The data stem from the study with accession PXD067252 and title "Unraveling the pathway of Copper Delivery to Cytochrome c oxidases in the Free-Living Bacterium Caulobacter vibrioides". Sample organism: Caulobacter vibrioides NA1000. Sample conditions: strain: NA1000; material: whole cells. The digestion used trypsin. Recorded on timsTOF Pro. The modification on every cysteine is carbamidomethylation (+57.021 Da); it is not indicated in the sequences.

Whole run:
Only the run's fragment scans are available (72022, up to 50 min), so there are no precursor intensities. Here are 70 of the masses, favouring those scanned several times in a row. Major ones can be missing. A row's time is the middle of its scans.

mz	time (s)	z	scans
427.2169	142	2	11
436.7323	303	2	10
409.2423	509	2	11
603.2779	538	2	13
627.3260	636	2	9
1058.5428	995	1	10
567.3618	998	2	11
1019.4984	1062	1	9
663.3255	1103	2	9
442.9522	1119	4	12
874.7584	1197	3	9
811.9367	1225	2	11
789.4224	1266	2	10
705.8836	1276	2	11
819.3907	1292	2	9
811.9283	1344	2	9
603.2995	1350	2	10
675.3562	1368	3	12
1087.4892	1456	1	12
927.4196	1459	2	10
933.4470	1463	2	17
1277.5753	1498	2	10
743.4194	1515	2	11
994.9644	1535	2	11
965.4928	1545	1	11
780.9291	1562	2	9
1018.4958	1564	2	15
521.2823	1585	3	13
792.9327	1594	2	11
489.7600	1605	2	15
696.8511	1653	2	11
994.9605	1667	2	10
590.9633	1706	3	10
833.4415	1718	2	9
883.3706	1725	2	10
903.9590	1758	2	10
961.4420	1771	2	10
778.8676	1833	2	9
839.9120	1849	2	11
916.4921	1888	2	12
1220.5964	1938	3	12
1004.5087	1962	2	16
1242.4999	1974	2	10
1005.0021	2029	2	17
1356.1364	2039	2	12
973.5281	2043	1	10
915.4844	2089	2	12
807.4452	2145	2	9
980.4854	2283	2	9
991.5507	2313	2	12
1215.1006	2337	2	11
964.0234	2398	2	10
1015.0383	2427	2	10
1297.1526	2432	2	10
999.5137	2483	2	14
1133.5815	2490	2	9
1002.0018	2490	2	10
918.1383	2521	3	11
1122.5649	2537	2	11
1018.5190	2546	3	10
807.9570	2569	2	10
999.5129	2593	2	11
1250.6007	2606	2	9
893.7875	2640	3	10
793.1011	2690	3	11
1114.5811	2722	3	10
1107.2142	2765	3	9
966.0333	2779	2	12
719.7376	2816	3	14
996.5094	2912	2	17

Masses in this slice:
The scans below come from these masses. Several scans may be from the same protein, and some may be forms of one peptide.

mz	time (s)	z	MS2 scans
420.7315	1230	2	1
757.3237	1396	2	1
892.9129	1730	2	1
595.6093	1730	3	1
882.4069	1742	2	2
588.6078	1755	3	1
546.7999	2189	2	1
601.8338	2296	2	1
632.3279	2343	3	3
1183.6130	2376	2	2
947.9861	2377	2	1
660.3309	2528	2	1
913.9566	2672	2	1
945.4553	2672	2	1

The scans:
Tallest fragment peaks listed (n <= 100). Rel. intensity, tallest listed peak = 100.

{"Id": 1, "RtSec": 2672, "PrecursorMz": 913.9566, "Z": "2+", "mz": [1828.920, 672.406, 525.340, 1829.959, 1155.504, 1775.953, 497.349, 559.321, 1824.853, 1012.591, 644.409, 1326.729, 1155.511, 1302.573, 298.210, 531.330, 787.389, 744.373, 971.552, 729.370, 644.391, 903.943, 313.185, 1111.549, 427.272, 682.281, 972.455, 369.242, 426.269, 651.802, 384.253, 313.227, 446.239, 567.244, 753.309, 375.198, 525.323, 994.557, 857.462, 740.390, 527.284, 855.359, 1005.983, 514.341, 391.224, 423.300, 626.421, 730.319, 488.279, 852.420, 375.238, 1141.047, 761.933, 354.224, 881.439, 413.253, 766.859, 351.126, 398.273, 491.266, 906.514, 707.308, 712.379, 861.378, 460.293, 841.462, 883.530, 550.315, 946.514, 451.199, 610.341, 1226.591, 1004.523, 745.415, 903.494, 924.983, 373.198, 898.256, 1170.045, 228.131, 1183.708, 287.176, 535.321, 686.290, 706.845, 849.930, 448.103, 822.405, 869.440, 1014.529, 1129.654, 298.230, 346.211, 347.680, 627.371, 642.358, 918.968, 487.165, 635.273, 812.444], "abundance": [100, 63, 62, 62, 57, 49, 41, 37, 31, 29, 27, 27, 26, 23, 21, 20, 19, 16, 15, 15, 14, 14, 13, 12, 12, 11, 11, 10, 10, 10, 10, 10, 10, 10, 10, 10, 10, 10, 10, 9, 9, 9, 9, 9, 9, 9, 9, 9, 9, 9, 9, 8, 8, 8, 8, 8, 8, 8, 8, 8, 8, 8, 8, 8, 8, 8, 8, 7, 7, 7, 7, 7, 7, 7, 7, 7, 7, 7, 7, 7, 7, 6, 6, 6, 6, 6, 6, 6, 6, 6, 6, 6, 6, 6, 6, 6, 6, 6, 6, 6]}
Explained peaks:
567.244: y4
682.281: y5 +D
753.309: y6 +A
1155.504: y10
1302.573: y11 +F
651.802: y11(2+)
298.210: b3 +ALI
426.269: b5 +AG
525.340: b6 +V
672.406: b7 +F
869.440: y16-18(2+)
398.273: a5
644.409: a7
Interpretation: ALIAGVFPSAFADYNDR
Est. probability: 0.90
Next best: none in contention
Protein: NAD-dependent formate dehydrogenase alpha subunit (CCNA_01301, A0A0H3C930)

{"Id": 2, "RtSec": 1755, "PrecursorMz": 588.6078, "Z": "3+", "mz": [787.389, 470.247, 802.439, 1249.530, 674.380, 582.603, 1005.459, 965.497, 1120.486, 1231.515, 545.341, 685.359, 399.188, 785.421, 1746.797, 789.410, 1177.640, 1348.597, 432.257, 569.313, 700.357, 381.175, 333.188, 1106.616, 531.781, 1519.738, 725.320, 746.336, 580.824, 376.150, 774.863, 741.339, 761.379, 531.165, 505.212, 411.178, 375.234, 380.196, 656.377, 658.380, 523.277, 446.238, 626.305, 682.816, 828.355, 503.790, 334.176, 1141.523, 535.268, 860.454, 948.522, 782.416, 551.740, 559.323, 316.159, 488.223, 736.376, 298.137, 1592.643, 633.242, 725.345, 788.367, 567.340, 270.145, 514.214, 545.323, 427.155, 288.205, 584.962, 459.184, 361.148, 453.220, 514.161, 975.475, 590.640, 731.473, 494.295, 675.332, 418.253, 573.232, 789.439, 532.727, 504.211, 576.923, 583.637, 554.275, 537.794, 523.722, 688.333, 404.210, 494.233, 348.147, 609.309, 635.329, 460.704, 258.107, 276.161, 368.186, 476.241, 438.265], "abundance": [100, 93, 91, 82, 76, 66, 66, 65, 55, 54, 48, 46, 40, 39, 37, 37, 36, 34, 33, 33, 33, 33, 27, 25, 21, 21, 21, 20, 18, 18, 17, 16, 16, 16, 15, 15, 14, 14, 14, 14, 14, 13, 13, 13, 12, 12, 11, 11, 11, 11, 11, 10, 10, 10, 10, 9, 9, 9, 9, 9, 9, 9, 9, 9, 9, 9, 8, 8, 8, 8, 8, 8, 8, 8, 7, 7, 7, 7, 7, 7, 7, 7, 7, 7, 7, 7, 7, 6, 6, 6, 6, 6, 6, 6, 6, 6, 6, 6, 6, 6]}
Explained peaks:
333.188: y3 +ASR
470.247: y4 +H
569.313: y5 +V
700.357: y6 +M
787.389: y7 +S
1005.459: y9 +SM
1120.486: y10 +D
1249.530: y11 +E
1348.597: y12 +V
725.320: y13(2+) +T
774.863: y14(2+) +V
316.159: y3-17
453.220: y4-17
494.233: y9-18(2+)
551.740: y10-18(2+)
1231.515: y11-18
298.137: b3-17
399.188: b4-17
741.339: b7-18
582.603: precursor-18(3+)
Interpretation: QSVTVEDSMSMVHASR
Est. probability: 0.99
Next best: none in contention
Protein: NAD-dependent formate dehydrogenase alpha subunit (CCNA_01301, A0A0H3C930)
Looks chimeric with: DPYQELGVTR (2+), giving y3 375.234, b3 376.150, y4 432.257, b4 504.211, y5 545.341, y6 674.380, b6 746.336, y7 802.439, y8 965.497

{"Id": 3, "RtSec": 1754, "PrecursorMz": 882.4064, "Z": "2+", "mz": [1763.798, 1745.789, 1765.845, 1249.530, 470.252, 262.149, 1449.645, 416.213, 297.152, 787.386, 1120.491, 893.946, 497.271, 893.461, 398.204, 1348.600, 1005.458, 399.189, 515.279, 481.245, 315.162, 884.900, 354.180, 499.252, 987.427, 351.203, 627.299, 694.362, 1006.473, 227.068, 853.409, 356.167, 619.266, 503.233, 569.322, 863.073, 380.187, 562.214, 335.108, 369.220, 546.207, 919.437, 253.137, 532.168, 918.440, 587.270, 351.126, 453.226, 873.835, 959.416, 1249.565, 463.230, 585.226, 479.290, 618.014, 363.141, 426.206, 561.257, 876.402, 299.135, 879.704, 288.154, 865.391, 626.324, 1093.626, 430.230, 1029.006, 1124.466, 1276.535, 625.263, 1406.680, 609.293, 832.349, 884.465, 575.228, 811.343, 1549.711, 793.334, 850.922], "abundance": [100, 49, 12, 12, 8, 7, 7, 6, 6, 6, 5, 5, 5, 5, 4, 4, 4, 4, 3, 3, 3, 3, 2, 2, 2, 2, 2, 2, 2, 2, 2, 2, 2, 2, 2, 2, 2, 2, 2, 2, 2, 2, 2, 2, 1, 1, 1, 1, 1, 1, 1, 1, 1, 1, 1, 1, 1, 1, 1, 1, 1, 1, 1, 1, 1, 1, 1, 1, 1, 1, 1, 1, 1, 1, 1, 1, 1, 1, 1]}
The same neutral mass as scan 2, in a different charge state and at about the same time. Shared peaks include that scan's y4, y5, y7, y9, y10, y11 and y12.
Explained peaks:
262.149: y2 +SR
470.252: y4 +HA
569.322: y5 +V
787.386: y7 +SM
918.440: y8 +M
1005.458: y9 +S
503.233: y9(2+)
1120.491: y10 +D
1249.530: y11 +E
625.263: y11(2+)
1348.600: y12 +V
1449.645: y13 +T
315.162: b3 +QSV
416.213: b4 +T
515.279: b5 +V
453.226: y4-17
297.152: b3-18
398.204: b4-18
399.189: b4-17
497.271: b5-18
626.324: b6-18
627.299: b6-17
959.416: b9-18
1276.535: b12-18
1763.798: precursor
288.154: int SVT
919.437: y8 isotope
Interpretation: QSVTVEDSMSMVHASR
Est. probability: 0.99
Next best: none in contention
Protein: NAD-dependent formate dehydrogenase alpha subunit (CCNA_01301, A0A0H3C930)

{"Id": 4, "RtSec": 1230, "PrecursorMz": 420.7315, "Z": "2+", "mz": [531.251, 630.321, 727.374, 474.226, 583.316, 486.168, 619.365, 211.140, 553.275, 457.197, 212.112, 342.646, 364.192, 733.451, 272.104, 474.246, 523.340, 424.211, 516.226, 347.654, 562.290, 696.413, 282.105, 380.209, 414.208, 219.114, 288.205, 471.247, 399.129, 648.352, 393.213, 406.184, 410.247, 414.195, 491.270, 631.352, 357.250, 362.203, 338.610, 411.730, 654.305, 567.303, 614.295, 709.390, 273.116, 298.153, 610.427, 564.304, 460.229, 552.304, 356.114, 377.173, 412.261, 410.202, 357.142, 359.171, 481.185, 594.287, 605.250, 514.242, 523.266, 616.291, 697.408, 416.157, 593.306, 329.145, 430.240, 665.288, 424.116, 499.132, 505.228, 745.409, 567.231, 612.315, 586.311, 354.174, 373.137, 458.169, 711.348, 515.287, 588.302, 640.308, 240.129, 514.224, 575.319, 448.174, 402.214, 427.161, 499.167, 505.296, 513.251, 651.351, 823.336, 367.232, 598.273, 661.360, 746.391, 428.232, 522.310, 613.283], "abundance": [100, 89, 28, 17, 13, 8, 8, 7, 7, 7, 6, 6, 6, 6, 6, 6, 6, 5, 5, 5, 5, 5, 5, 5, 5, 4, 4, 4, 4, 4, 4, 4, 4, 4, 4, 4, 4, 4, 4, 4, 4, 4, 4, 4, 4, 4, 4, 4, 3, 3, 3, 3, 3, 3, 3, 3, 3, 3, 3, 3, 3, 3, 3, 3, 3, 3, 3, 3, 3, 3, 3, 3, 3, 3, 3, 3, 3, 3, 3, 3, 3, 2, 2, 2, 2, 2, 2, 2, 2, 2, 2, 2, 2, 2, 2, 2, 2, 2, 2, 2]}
Explained peaks:
377.173: y3 +SDR
474.226: y4 +P
531.251: y5 +G
630.321: y6 +V
727.374: y7 +P
364.192: y7(2+)
211.140: b2 +LP
367.232: b4 +VG
273.116: y2-17
359.171: y3-18
457.197: y4-17
513.251: y5-18
514.224: y5-17
612.315: y6-18
613.283: y6-17
411.730: precursor-18(2+)
Interpretation: LPVGPSDR
Est. probability: 0.99
Next best: none in contention
Protein: NAD-dependent formate dehydrogenase alpha subunit (CCNA_01301, A0A0H3C930)

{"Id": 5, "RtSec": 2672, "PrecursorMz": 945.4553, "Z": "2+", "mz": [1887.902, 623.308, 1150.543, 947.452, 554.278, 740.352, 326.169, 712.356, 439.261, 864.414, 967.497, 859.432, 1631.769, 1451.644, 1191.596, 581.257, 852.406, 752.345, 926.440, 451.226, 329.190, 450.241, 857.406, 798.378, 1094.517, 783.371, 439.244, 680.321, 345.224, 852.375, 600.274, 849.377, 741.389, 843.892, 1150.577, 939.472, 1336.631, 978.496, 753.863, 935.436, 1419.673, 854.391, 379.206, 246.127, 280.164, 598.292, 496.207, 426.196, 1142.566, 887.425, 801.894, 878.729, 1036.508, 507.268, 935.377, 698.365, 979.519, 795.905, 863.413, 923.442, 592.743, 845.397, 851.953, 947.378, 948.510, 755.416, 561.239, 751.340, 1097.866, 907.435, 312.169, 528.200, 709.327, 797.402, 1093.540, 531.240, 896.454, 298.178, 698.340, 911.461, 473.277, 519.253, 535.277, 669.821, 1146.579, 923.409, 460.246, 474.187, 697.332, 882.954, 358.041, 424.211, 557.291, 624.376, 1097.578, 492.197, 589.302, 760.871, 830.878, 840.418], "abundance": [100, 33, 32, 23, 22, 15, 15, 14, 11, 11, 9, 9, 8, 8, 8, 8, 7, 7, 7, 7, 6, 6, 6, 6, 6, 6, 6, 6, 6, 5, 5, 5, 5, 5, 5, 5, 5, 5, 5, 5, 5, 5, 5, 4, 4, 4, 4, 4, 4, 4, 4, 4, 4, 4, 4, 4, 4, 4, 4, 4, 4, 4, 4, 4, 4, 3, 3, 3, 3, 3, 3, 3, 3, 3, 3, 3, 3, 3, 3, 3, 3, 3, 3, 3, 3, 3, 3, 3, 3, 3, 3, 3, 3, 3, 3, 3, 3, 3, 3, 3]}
Explained peaks:
345.224: y3 +AVR
460.246: y4 +D
623.308: y5 +Y
852.375: y7 +ND
923.409: y8 +A
1036.508: y9 +L
1093.540: y10 +G
1150.543: y11 +G
1336.631: y12 +W
1451.644: y13 +D
326.169: b3 +DPL
439.261: b4 +I
554.278: b5 +D
740.352: b6 +W
854.391: b8 +GG
967.497: b9 +L
298.178: a3
712.356: a6
Interpretation: DPLIDWGGLANDYDAVR
Est. probability: 0.99
Next best: none in contention
Protein: NAD-dependent formate dehydrogenase alpha subunit (CCNA_01301, A0A0H3C930)
Looks chimeric with: GNPTVEVDVILEDGAFGR (2+), giving y3 379.206, y4 450.241, y5 507.268, y8 864.414, y11 1191.596

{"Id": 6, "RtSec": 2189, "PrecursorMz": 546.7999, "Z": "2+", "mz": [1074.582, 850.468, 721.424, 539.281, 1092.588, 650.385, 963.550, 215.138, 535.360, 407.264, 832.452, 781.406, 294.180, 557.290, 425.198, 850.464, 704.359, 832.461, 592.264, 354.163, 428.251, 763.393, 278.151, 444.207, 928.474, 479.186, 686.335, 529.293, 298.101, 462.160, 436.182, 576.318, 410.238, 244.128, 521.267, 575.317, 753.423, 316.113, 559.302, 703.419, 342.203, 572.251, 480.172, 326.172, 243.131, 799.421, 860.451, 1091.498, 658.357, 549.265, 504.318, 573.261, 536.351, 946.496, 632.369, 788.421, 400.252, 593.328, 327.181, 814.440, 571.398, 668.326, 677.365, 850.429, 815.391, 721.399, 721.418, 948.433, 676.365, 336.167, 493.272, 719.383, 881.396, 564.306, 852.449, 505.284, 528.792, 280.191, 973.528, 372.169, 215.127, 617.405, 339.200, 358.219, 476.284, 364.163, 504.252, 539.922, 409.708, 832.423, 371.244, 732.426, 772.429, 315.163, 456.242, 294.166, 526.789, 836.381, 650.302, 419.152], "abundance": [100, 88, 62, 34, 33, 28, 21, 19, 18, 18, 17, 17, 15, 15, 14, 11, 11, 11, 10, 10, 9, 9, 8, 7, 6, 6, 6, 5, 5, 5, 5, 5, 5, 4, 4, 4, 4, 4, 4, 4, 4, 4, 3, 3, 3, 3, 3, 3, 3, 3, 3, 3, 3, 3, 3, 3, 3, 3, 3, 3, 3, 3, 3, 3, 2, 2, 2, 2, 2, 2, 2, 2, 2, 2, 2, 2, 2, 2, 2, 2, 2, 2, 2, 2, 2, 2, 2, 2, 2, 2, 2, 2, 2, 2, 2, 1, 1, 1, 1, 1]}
Explained peaks:
650.385: y6
721.424: y7 +A
850.468: y8 +E
243.131: b2 +IE
946.496: b9
832.461: y8-18
354.163: b3-18
425.198: b4-18
928.474: b9-18
215.138: a2
1092.588: precursor
Interpretation: IEEAAVVYAK
Est. probability: 0.90
Next best: none in contention
Protein: NAD-dependent formate dehydrogenase alpha subunit (CCNA_01301, A0A0H3C930)

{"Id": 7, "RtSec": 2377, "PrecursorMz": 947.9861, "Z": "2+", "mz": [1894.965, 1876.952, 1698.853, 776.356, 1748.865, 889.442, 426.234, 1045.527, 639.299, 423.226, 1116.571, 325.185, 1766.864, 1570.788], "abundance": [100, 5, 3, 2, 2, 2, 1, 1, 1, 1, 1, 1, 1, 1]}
Explained peaks:
423.226: y3 +FEK
639.299: y5 +TD
776.356: y6 +H
889.442: y7 +I
1045.527: y9 +GV
1116.571: y10 +A
1570.788: y15
1698.853: y17 +GA
325.185: b4
426.234: b5 +T
1748.865: b18
1894.965: precursor
Interpretation: PVGATGPQAAGVIHTDFEK
Est. probability: 0.90
Next best: none in contention
Protein: Ribosome-binding ATPase YchF (ychF, A0A0H3C709)

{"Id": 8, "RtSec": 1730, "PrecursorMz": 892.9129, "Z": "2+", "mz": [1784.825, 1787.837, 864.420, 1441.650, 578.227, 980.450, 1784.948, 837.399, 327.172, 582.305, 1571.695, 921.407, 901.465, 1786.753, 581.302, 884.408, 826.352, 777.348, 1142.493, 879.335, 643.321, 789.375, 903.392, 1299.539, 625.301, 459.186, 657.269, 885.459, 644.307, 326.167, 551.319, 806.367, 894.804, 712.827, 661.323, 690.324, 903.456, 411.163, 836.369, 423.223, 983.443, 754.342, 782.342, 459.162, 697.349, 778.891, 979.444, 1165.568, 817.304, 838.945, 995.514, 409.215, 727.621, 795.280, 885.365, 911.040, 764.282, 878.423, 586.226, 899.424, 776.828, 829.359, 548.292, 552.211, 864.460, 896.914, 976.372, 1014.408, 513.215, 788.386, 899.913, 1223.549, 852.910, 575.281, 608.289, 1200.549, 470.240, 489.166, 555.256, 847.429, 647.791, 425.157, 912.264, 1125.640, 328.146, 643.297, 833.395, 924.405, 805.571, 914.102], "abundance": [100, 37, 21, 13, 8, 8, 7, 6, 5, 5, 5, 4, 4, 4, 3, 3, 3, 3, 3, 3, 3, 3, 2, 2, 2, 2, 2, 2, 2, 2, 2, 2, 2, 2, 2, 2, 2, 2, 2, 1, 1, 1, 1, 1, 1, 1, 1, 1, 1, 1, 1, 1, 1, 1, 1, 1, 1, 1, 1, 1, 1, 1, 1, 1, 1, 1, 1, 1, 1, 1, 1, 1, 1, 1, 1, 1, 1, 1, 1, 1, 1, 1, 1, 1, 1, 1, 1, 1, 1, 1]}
Explained peaks:
581.302: y4
864.420: y7 +PAD
979.444: y8 +D
1142.493: y9 +Y
1441.650: y12 +PMA
836.369: y14(2+) +TE
643.321: b6
806.367: b7 +Y
921.407: b8 +D
776.828: y13-18(2+)
326.167: b3-18
423.223: b4-18
625.301: b6-18
903.392: b8-18
884.408: precursor-17(2+)
Interpretation: LTEPMAYDPADDRYK
Est. probability: 0.90
Next best: none in contention
Protein: NAD-dependent formate dehydrogenase alpha subunit (CCNA_01301, A0A0H3C930)

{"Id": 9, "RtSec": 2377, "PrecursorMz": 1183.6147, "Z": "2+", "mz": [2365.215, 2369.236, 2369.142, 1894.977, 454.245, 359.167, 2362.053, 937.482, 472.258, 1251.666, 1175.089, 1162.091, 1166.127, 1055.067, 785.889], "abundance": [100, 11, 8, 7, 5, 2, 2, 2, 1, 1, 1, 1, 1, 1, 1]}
Explained peaks:
785.889: y15(2+)
1894.977: y19
1055.067: y21(2+) +TI
359.167: b3 +AWT
472.258: b4 +I
454.245: b4-18
1175.089: precursor-17(2+)
Interpretation: AWTIPVGATGPQAAGVIHTDFEK
Est. probability: 0.60
Next best: something unlisted (0.40)
Protein: Ribosome-binding ATPase YchF (ychF, A0A0H3C709), if the peptide is right

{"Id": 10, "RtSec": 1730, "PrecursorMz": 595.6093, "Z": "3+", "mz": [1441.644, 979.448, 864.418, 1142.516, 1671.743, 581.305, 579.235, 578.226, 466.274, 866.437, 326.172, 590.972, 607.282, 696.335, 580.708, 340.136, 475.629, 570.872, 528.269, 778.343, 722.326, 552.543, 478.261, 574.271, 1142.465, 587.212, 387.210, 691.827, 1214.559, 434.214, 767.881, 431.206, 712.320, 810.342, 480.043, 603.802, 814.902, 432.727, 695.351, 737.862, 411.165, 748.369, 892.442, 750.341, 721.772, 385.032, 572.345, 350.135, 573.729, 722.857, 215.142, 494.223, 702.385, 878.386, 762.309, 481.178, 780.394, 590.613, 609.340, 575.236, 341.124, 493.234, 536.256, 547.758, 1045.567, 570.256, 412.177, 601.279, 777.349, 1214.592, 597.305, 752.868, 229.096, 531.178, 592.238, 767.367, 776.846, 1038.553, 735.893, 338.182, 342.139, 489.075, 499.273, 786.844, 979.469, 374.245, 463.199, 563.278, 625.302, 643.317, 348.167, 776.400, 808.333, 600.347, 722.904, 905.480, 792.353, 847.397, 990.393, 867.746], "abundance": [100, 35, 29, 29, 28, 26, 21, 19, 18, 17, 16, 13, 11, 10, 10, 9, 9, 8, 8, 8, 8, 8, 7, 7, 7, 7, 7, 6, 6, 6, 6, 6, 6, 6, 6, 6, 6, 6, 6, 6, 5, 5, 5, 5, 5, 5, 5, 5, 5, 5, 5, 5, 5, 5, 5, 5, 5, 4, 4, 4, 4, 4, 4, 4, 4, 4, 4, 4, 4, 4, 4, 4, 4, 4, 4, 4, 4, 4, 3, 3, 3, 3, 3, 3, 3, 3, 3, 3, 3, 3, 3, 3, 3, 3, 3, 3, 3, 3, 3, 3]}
The same neutral mass as scan 8, in a different charge state and at about the same time. The peaks in common include that scan's b6, y4, y7, y8, y9 and y12.
Explained peaks:
466.274: y3 +RYK
581.305: y4 +D
696.335: y5 +D
767.367: y6 +A
864.418: y7 +P
979.448: y8 +D
1142.516: y9 +Y
607.282: y10(2+) +A
1441.644: y12 +PM
1671.743: y14 +TE
215.142: b2 +LT
643.317: b6
750.341: y6-17
847.397: y7-17
712.320: y12-18(2+)
776.846: y13-18(2+)
326.172: b3-18
625.302: b6-18
350.135: int AYD
463.199: int PMAY
481.178: int MAYD
578.226: int PMAYD
777.349: y13-18(2+) isotope
Interpretation: LTEPMAYDPADDRYK
Est. probability: 0.99
Next best: none in contention
Protein: NAD-dependent formate dehydrogenase alpha subunit (CCNA_01301, A0A0H3C930)

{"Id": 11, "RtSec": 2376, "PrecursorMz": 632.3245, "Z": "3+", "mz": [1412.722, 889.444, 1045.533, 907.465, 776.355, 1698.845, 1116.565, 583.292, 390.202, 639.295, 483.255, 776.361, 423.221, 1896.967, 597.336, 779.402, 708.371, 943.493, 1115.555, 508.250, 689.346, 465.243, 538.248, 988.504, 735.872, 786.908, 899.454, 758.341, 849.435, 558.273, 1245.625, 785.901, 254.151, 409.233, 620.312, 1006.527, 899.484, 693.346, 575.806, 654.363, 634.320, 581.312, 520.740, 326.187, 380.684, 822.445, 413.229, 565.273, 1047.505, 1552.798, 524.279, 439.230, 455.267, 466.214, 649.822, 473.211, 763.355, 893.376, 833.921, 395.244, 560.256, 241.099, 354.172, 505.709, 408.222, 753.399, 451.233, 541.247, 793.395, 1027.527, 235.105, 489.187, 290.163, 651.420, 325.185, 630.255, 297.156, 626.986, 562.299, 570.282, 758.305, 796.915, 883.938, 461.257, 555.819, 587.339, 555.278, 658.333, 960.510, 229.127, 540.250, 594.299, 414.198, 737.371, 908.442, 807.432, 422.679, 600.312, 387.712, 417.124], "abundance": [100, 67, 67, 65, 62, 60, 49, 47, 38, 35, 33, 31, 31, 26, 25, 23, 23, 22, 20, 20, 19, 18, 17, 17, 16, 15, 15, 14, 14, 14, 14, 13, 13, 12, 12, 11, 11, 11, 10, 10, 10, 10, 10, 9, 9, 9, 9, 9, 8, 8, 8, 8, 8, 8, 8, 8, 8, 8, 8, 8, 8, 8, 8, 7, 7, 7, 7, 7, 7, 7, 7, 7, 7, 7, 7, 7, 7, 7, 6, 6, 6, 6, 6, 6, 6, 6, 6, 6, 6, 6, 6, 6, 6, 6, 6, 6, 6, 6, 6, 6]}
The same neutral mass as scan 7, at another charge and at about the same time. Shared peaks include scan 7's b4, y3, y5, y6, y7, y9, y10 and y17.
Explained peaks:
423.221: y3 +FEK
538.248: y4 +D
639.295: y5 +T
776.355: y6 +H
889.444: y7 +I
988.504: y8 +V
1045.533: y9 +G
1116.565: y10 +A
594.299: y11(2+) +A
658.333: y12(2+) +Q
1412.722: y13 +P
785.901: y15(2+) +TG
1698.845: y17 +GA
899.454: y18(2+) +V
254.151: b3 +PVG
325.185: b4 +A
483.255: b6 +TG
708.371: b8 +PQ
779.402: b9 +A
907.465: b11 +AG
1006.527: b12 +V
758.341: y6-18
1027.527: y9-18
649.822: y12-17(2+)
1552.798: y15-18
408.222: b5-18
465.243: b6-18
562.299: b7-18
297.156: int PQA
524.279: int PQAAGV
Interpretation: PVGATGPQAAGVIHTDFEK
Est. probability: 0.99
Next best: none in contention
Protein: Ribosome-binding ATPase YchF (ychF, A0A0H3C709)

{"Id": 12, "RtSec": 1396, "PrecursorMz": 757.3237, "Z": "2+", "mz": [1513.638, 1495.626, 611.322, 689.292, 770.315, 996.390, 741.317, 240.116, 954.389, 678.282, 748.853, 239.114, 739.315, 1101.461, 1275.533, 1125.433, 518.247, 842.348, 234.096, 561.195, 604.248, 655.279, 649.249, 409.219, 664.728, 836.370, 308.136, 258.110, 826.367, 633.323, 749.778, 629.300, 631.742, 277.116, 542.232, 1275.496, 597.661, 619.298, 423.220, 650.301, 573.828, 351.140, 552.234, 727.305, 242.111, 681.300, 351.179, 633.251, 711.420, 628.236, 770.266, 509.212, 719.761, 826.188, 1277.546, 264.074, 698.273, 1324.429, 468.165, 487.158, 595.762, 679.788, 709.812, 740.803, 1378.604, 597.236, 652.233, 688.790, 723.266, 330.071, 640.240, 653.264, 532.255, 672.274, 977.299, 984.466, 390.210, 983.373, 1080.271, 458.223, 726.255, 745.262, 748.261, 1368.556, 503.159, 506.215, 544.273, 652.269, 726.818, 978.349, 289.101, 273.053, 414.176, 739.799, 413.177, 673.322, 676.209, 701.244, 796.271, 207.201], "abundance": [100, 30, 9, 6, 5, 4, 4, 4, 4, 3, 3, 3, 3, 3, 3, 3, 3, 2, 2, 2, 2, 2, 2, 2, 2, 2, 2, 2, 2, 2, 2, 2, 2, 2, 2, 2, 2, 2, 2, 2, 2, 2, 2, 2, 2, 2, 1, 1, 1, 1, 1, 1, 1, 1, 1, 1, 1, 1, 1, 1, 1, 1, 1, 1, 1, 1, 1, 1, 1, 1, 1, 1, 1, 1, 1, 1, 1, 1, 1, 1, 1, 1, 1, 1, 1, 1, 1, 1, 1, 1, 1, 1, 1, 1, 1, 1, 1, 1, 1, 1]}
Explained peaks:
518.247: y5
678.282: y6 +C
954.389: y8 +EF
1101.461: y9 +F
1275.533: y11 +SS
688.790: y12(2+) +T
239.114: b2 +HT
413.177: b4 +SS
689.292: b6 +FE
836.370: b7 +F
996.390: b8 +C
1125.433: b9 +E
679.788: y12-18(2+)
308.136: b3-18
542.232: b5-18
640.240: b11-17(2+)
1513.638: precursor
Interpretation: HTSSFEFCENGAK
Est. probability: 0.90
Next best: none in contention
Protein: NAD-dependent formate dehydrogenase alpha subunit (CCNA_01301, A0A0H3C930)

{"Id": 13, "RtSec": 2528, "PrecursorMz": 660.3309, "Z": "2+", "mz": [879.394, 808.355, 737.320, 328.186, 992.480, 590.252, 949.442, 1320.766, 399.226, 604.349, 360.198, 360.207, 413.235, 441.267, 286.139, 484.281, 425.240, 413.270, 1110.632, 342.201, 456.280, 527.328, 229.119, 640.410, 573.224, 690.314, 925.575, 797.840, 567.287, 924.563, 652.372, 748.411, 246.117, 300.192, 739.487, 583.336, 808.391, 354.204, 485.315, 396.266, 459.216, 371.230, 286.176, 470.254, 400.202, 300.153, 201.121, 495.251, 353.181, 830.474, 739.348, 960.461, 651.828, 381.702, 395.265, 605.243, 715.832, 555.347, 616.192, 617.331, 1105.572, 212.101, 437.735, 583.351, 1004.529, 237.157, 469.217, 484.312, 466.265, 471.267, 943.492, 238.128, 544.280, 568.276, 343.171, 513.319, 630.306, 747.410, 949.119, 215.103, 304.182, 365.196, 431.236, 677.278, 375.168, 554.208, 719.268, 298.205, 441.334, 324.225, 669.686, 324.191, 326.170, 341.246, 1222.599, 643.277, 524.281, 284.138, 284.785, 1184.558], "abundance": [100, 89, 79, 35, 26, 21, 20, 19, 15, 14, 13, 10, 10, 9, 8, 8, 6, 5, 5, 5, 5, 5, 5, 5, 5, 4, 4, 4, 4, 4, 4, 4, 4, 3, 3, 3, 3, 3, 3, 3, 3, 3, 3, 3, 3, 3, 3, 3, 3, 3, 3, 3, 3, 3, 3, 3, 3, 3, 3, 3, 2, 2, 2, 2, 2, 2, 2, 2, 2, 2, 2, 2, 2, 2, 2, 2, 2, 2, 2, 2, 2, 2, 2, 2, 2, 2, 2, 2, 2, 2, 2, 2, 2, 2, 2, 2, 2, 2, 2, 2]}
Explained peaks:
360.198: y4
590.252: y6 +DD
737.320: y7 +F
808.355: y8 +A
879.394: y9 +A
992.480: y10 +L
1105.572: y11 +L
215.103: b2 +VD
328.186: b3 +L
441.267: b4 +L
583.351: b6 +AA
960.461: b9 +FDD
343.171: y4-17
573.224: y6-17
544.280: y11-18(2+)
300.192: a3
555.347: a6
201.121: int DL-28
229.119: int DL
342.201: int DLL
Interpretation: VDLLAAFDDGGAR
Est. probability: 0.99
Next best: none in contention
Protein: NAD-dependent formate dehydrogenase alpha subunit (CCNA_01301, A0A0H3C930)

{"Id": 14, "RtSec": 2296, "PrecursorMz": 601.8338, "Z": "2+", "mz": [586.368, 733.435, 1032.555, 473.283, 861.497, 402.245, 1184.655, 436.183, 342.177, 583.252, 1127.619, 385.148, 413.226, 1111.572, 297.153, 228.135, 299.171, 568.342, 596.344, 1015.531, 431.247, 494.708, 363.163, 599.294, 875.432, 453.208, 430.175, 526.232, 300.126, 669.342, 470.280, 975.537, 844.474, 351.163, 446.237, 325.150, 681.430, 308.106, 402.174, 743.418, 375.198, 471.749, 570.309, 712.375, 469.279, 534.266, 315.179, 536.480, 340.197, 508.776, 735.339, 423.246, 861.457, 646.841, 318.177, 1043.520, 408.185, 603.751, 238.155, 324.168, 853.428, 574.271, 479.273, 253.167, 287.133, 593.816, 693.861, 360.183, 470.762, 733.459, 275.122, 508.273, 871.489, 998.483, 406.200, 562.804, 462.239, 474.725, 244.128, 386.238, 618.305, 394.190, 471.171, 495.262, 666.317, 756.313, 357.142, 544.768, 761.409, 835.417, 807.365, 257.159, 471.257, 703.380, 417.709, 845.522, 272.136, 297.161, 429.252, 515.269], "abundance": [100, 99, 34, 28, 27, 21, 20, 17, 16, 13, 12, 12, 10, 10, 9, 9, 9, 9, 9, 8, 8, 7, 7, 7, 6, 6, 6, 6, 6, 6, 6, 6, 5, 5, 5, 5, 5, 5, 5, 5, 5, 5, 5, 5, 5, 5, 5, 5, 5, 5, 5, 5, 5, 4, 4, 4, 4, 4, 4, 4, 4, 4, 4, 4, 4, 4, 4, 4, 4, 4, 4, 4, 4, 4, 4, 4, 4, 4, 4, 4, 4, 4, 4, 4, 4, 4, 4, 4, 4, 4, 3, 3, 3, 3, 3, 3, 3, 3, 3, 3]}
Explained peaks:
402.245: y3 +NIR
473.283: y4 +A
586.368: y5 +L
733.435: y6 +F
861.497: y7 +Q
431.247: y7(2+)
975.537: y8 +N
1032.555: y9 +G
228.135: b3 +GLG
342.177: b4 +N
844.474: y7-17
1015.531: y9-17
508.273: y9-17(2+)
324.168: b4-18
325.150: b4-17
453.208: b5-17
599.294: b6-18
712.375: b7-18
299.171: int LAN
446.237: int FLAN
508.776: y9-17(2+) isotope
Interpretation: GLGNQFLANIR
Est. probability: 0.99
Next best: none in contention
Protein: Ribosome-binding ATPase YchF (ychF, A0A0H3C709)

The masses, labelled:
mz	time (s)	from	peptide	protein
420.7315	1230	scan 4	LPVGPSDR	NAD-dependent formate dehydrogenase alpha subunit (A0A0H3C930)
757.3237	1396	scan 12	HTSSFEFCENGAK	NAD-dependent formate dehydrogenase alpha subunit (A0A0H3C930)
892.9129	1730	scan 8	LTEPMAYDPADDRYK	NAD-dependent formate dehydrogenase alpha subunit (A0A0H3C930)
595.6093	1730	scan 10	LTEPMAYDPADDRYK	NAD-dependent formate dehydrogenase alpha subunit (A0A0H3C930)
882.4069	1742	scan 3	QSVTVEDSMSMVHASR	NAD-dependent formate dehydrogenase alpha subunit (A0A0H3C930)
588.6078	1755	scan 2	QSVTVEDSMSMVHASR	NAD-dependent formate dehydrogenase alpha subunit (A0A0H3C930)
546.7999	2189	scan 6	IEEAAVVYAK	NAD-dependent formate dehydrogenase alpha subunit (A0A0H3C930)
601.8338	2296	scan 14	GLGNQFLANIR	ychF
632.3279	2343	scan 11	PVGATGPQAAGVIHTDFEK	ychF
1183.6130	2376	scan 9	AWTIPVGATGPQAAGVIHTDFEK (uncertain)	ychF, if the peptide is right
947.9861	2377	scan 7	PVGATGPQAAGVIHTDFEK	ychF
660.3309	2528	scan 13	VDLLAAFDDGGAR	NAD-dependent formate dehydrogenase alpha subunit (A0A0H3C930)
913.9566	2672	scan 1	ALIAGVFPSAFADYNDR	NAD-dependent formate dehydrogenase alpha subunit (A0A0H3C930)
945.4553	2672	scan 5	DPLIDWGGLANDYDAVR	NAD-dependent formate dehydrogenase alpha subunit (A0A0H3C930)

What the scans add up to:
- Scans 1, 2, 3, 4, 5, 6, 8, 10, 12 and 13: 8 peptides of NAD-dependent formate dehydrogenase alpha subunit (CCNA_01301, A0A0H3C930). These scans cover residues 63-75, 113-127, 347-356, 522-537, 565-598, 607-614 and 693-705 of its 762 residues.
- Scans 7, 11 and 14: 2 peptides of Ribosome-binding ATPase YchF (ychF, A0A0H3C709). These scans cover residues 86-96 and 299-317 of its 366 residues. Scan 9 may belong here too.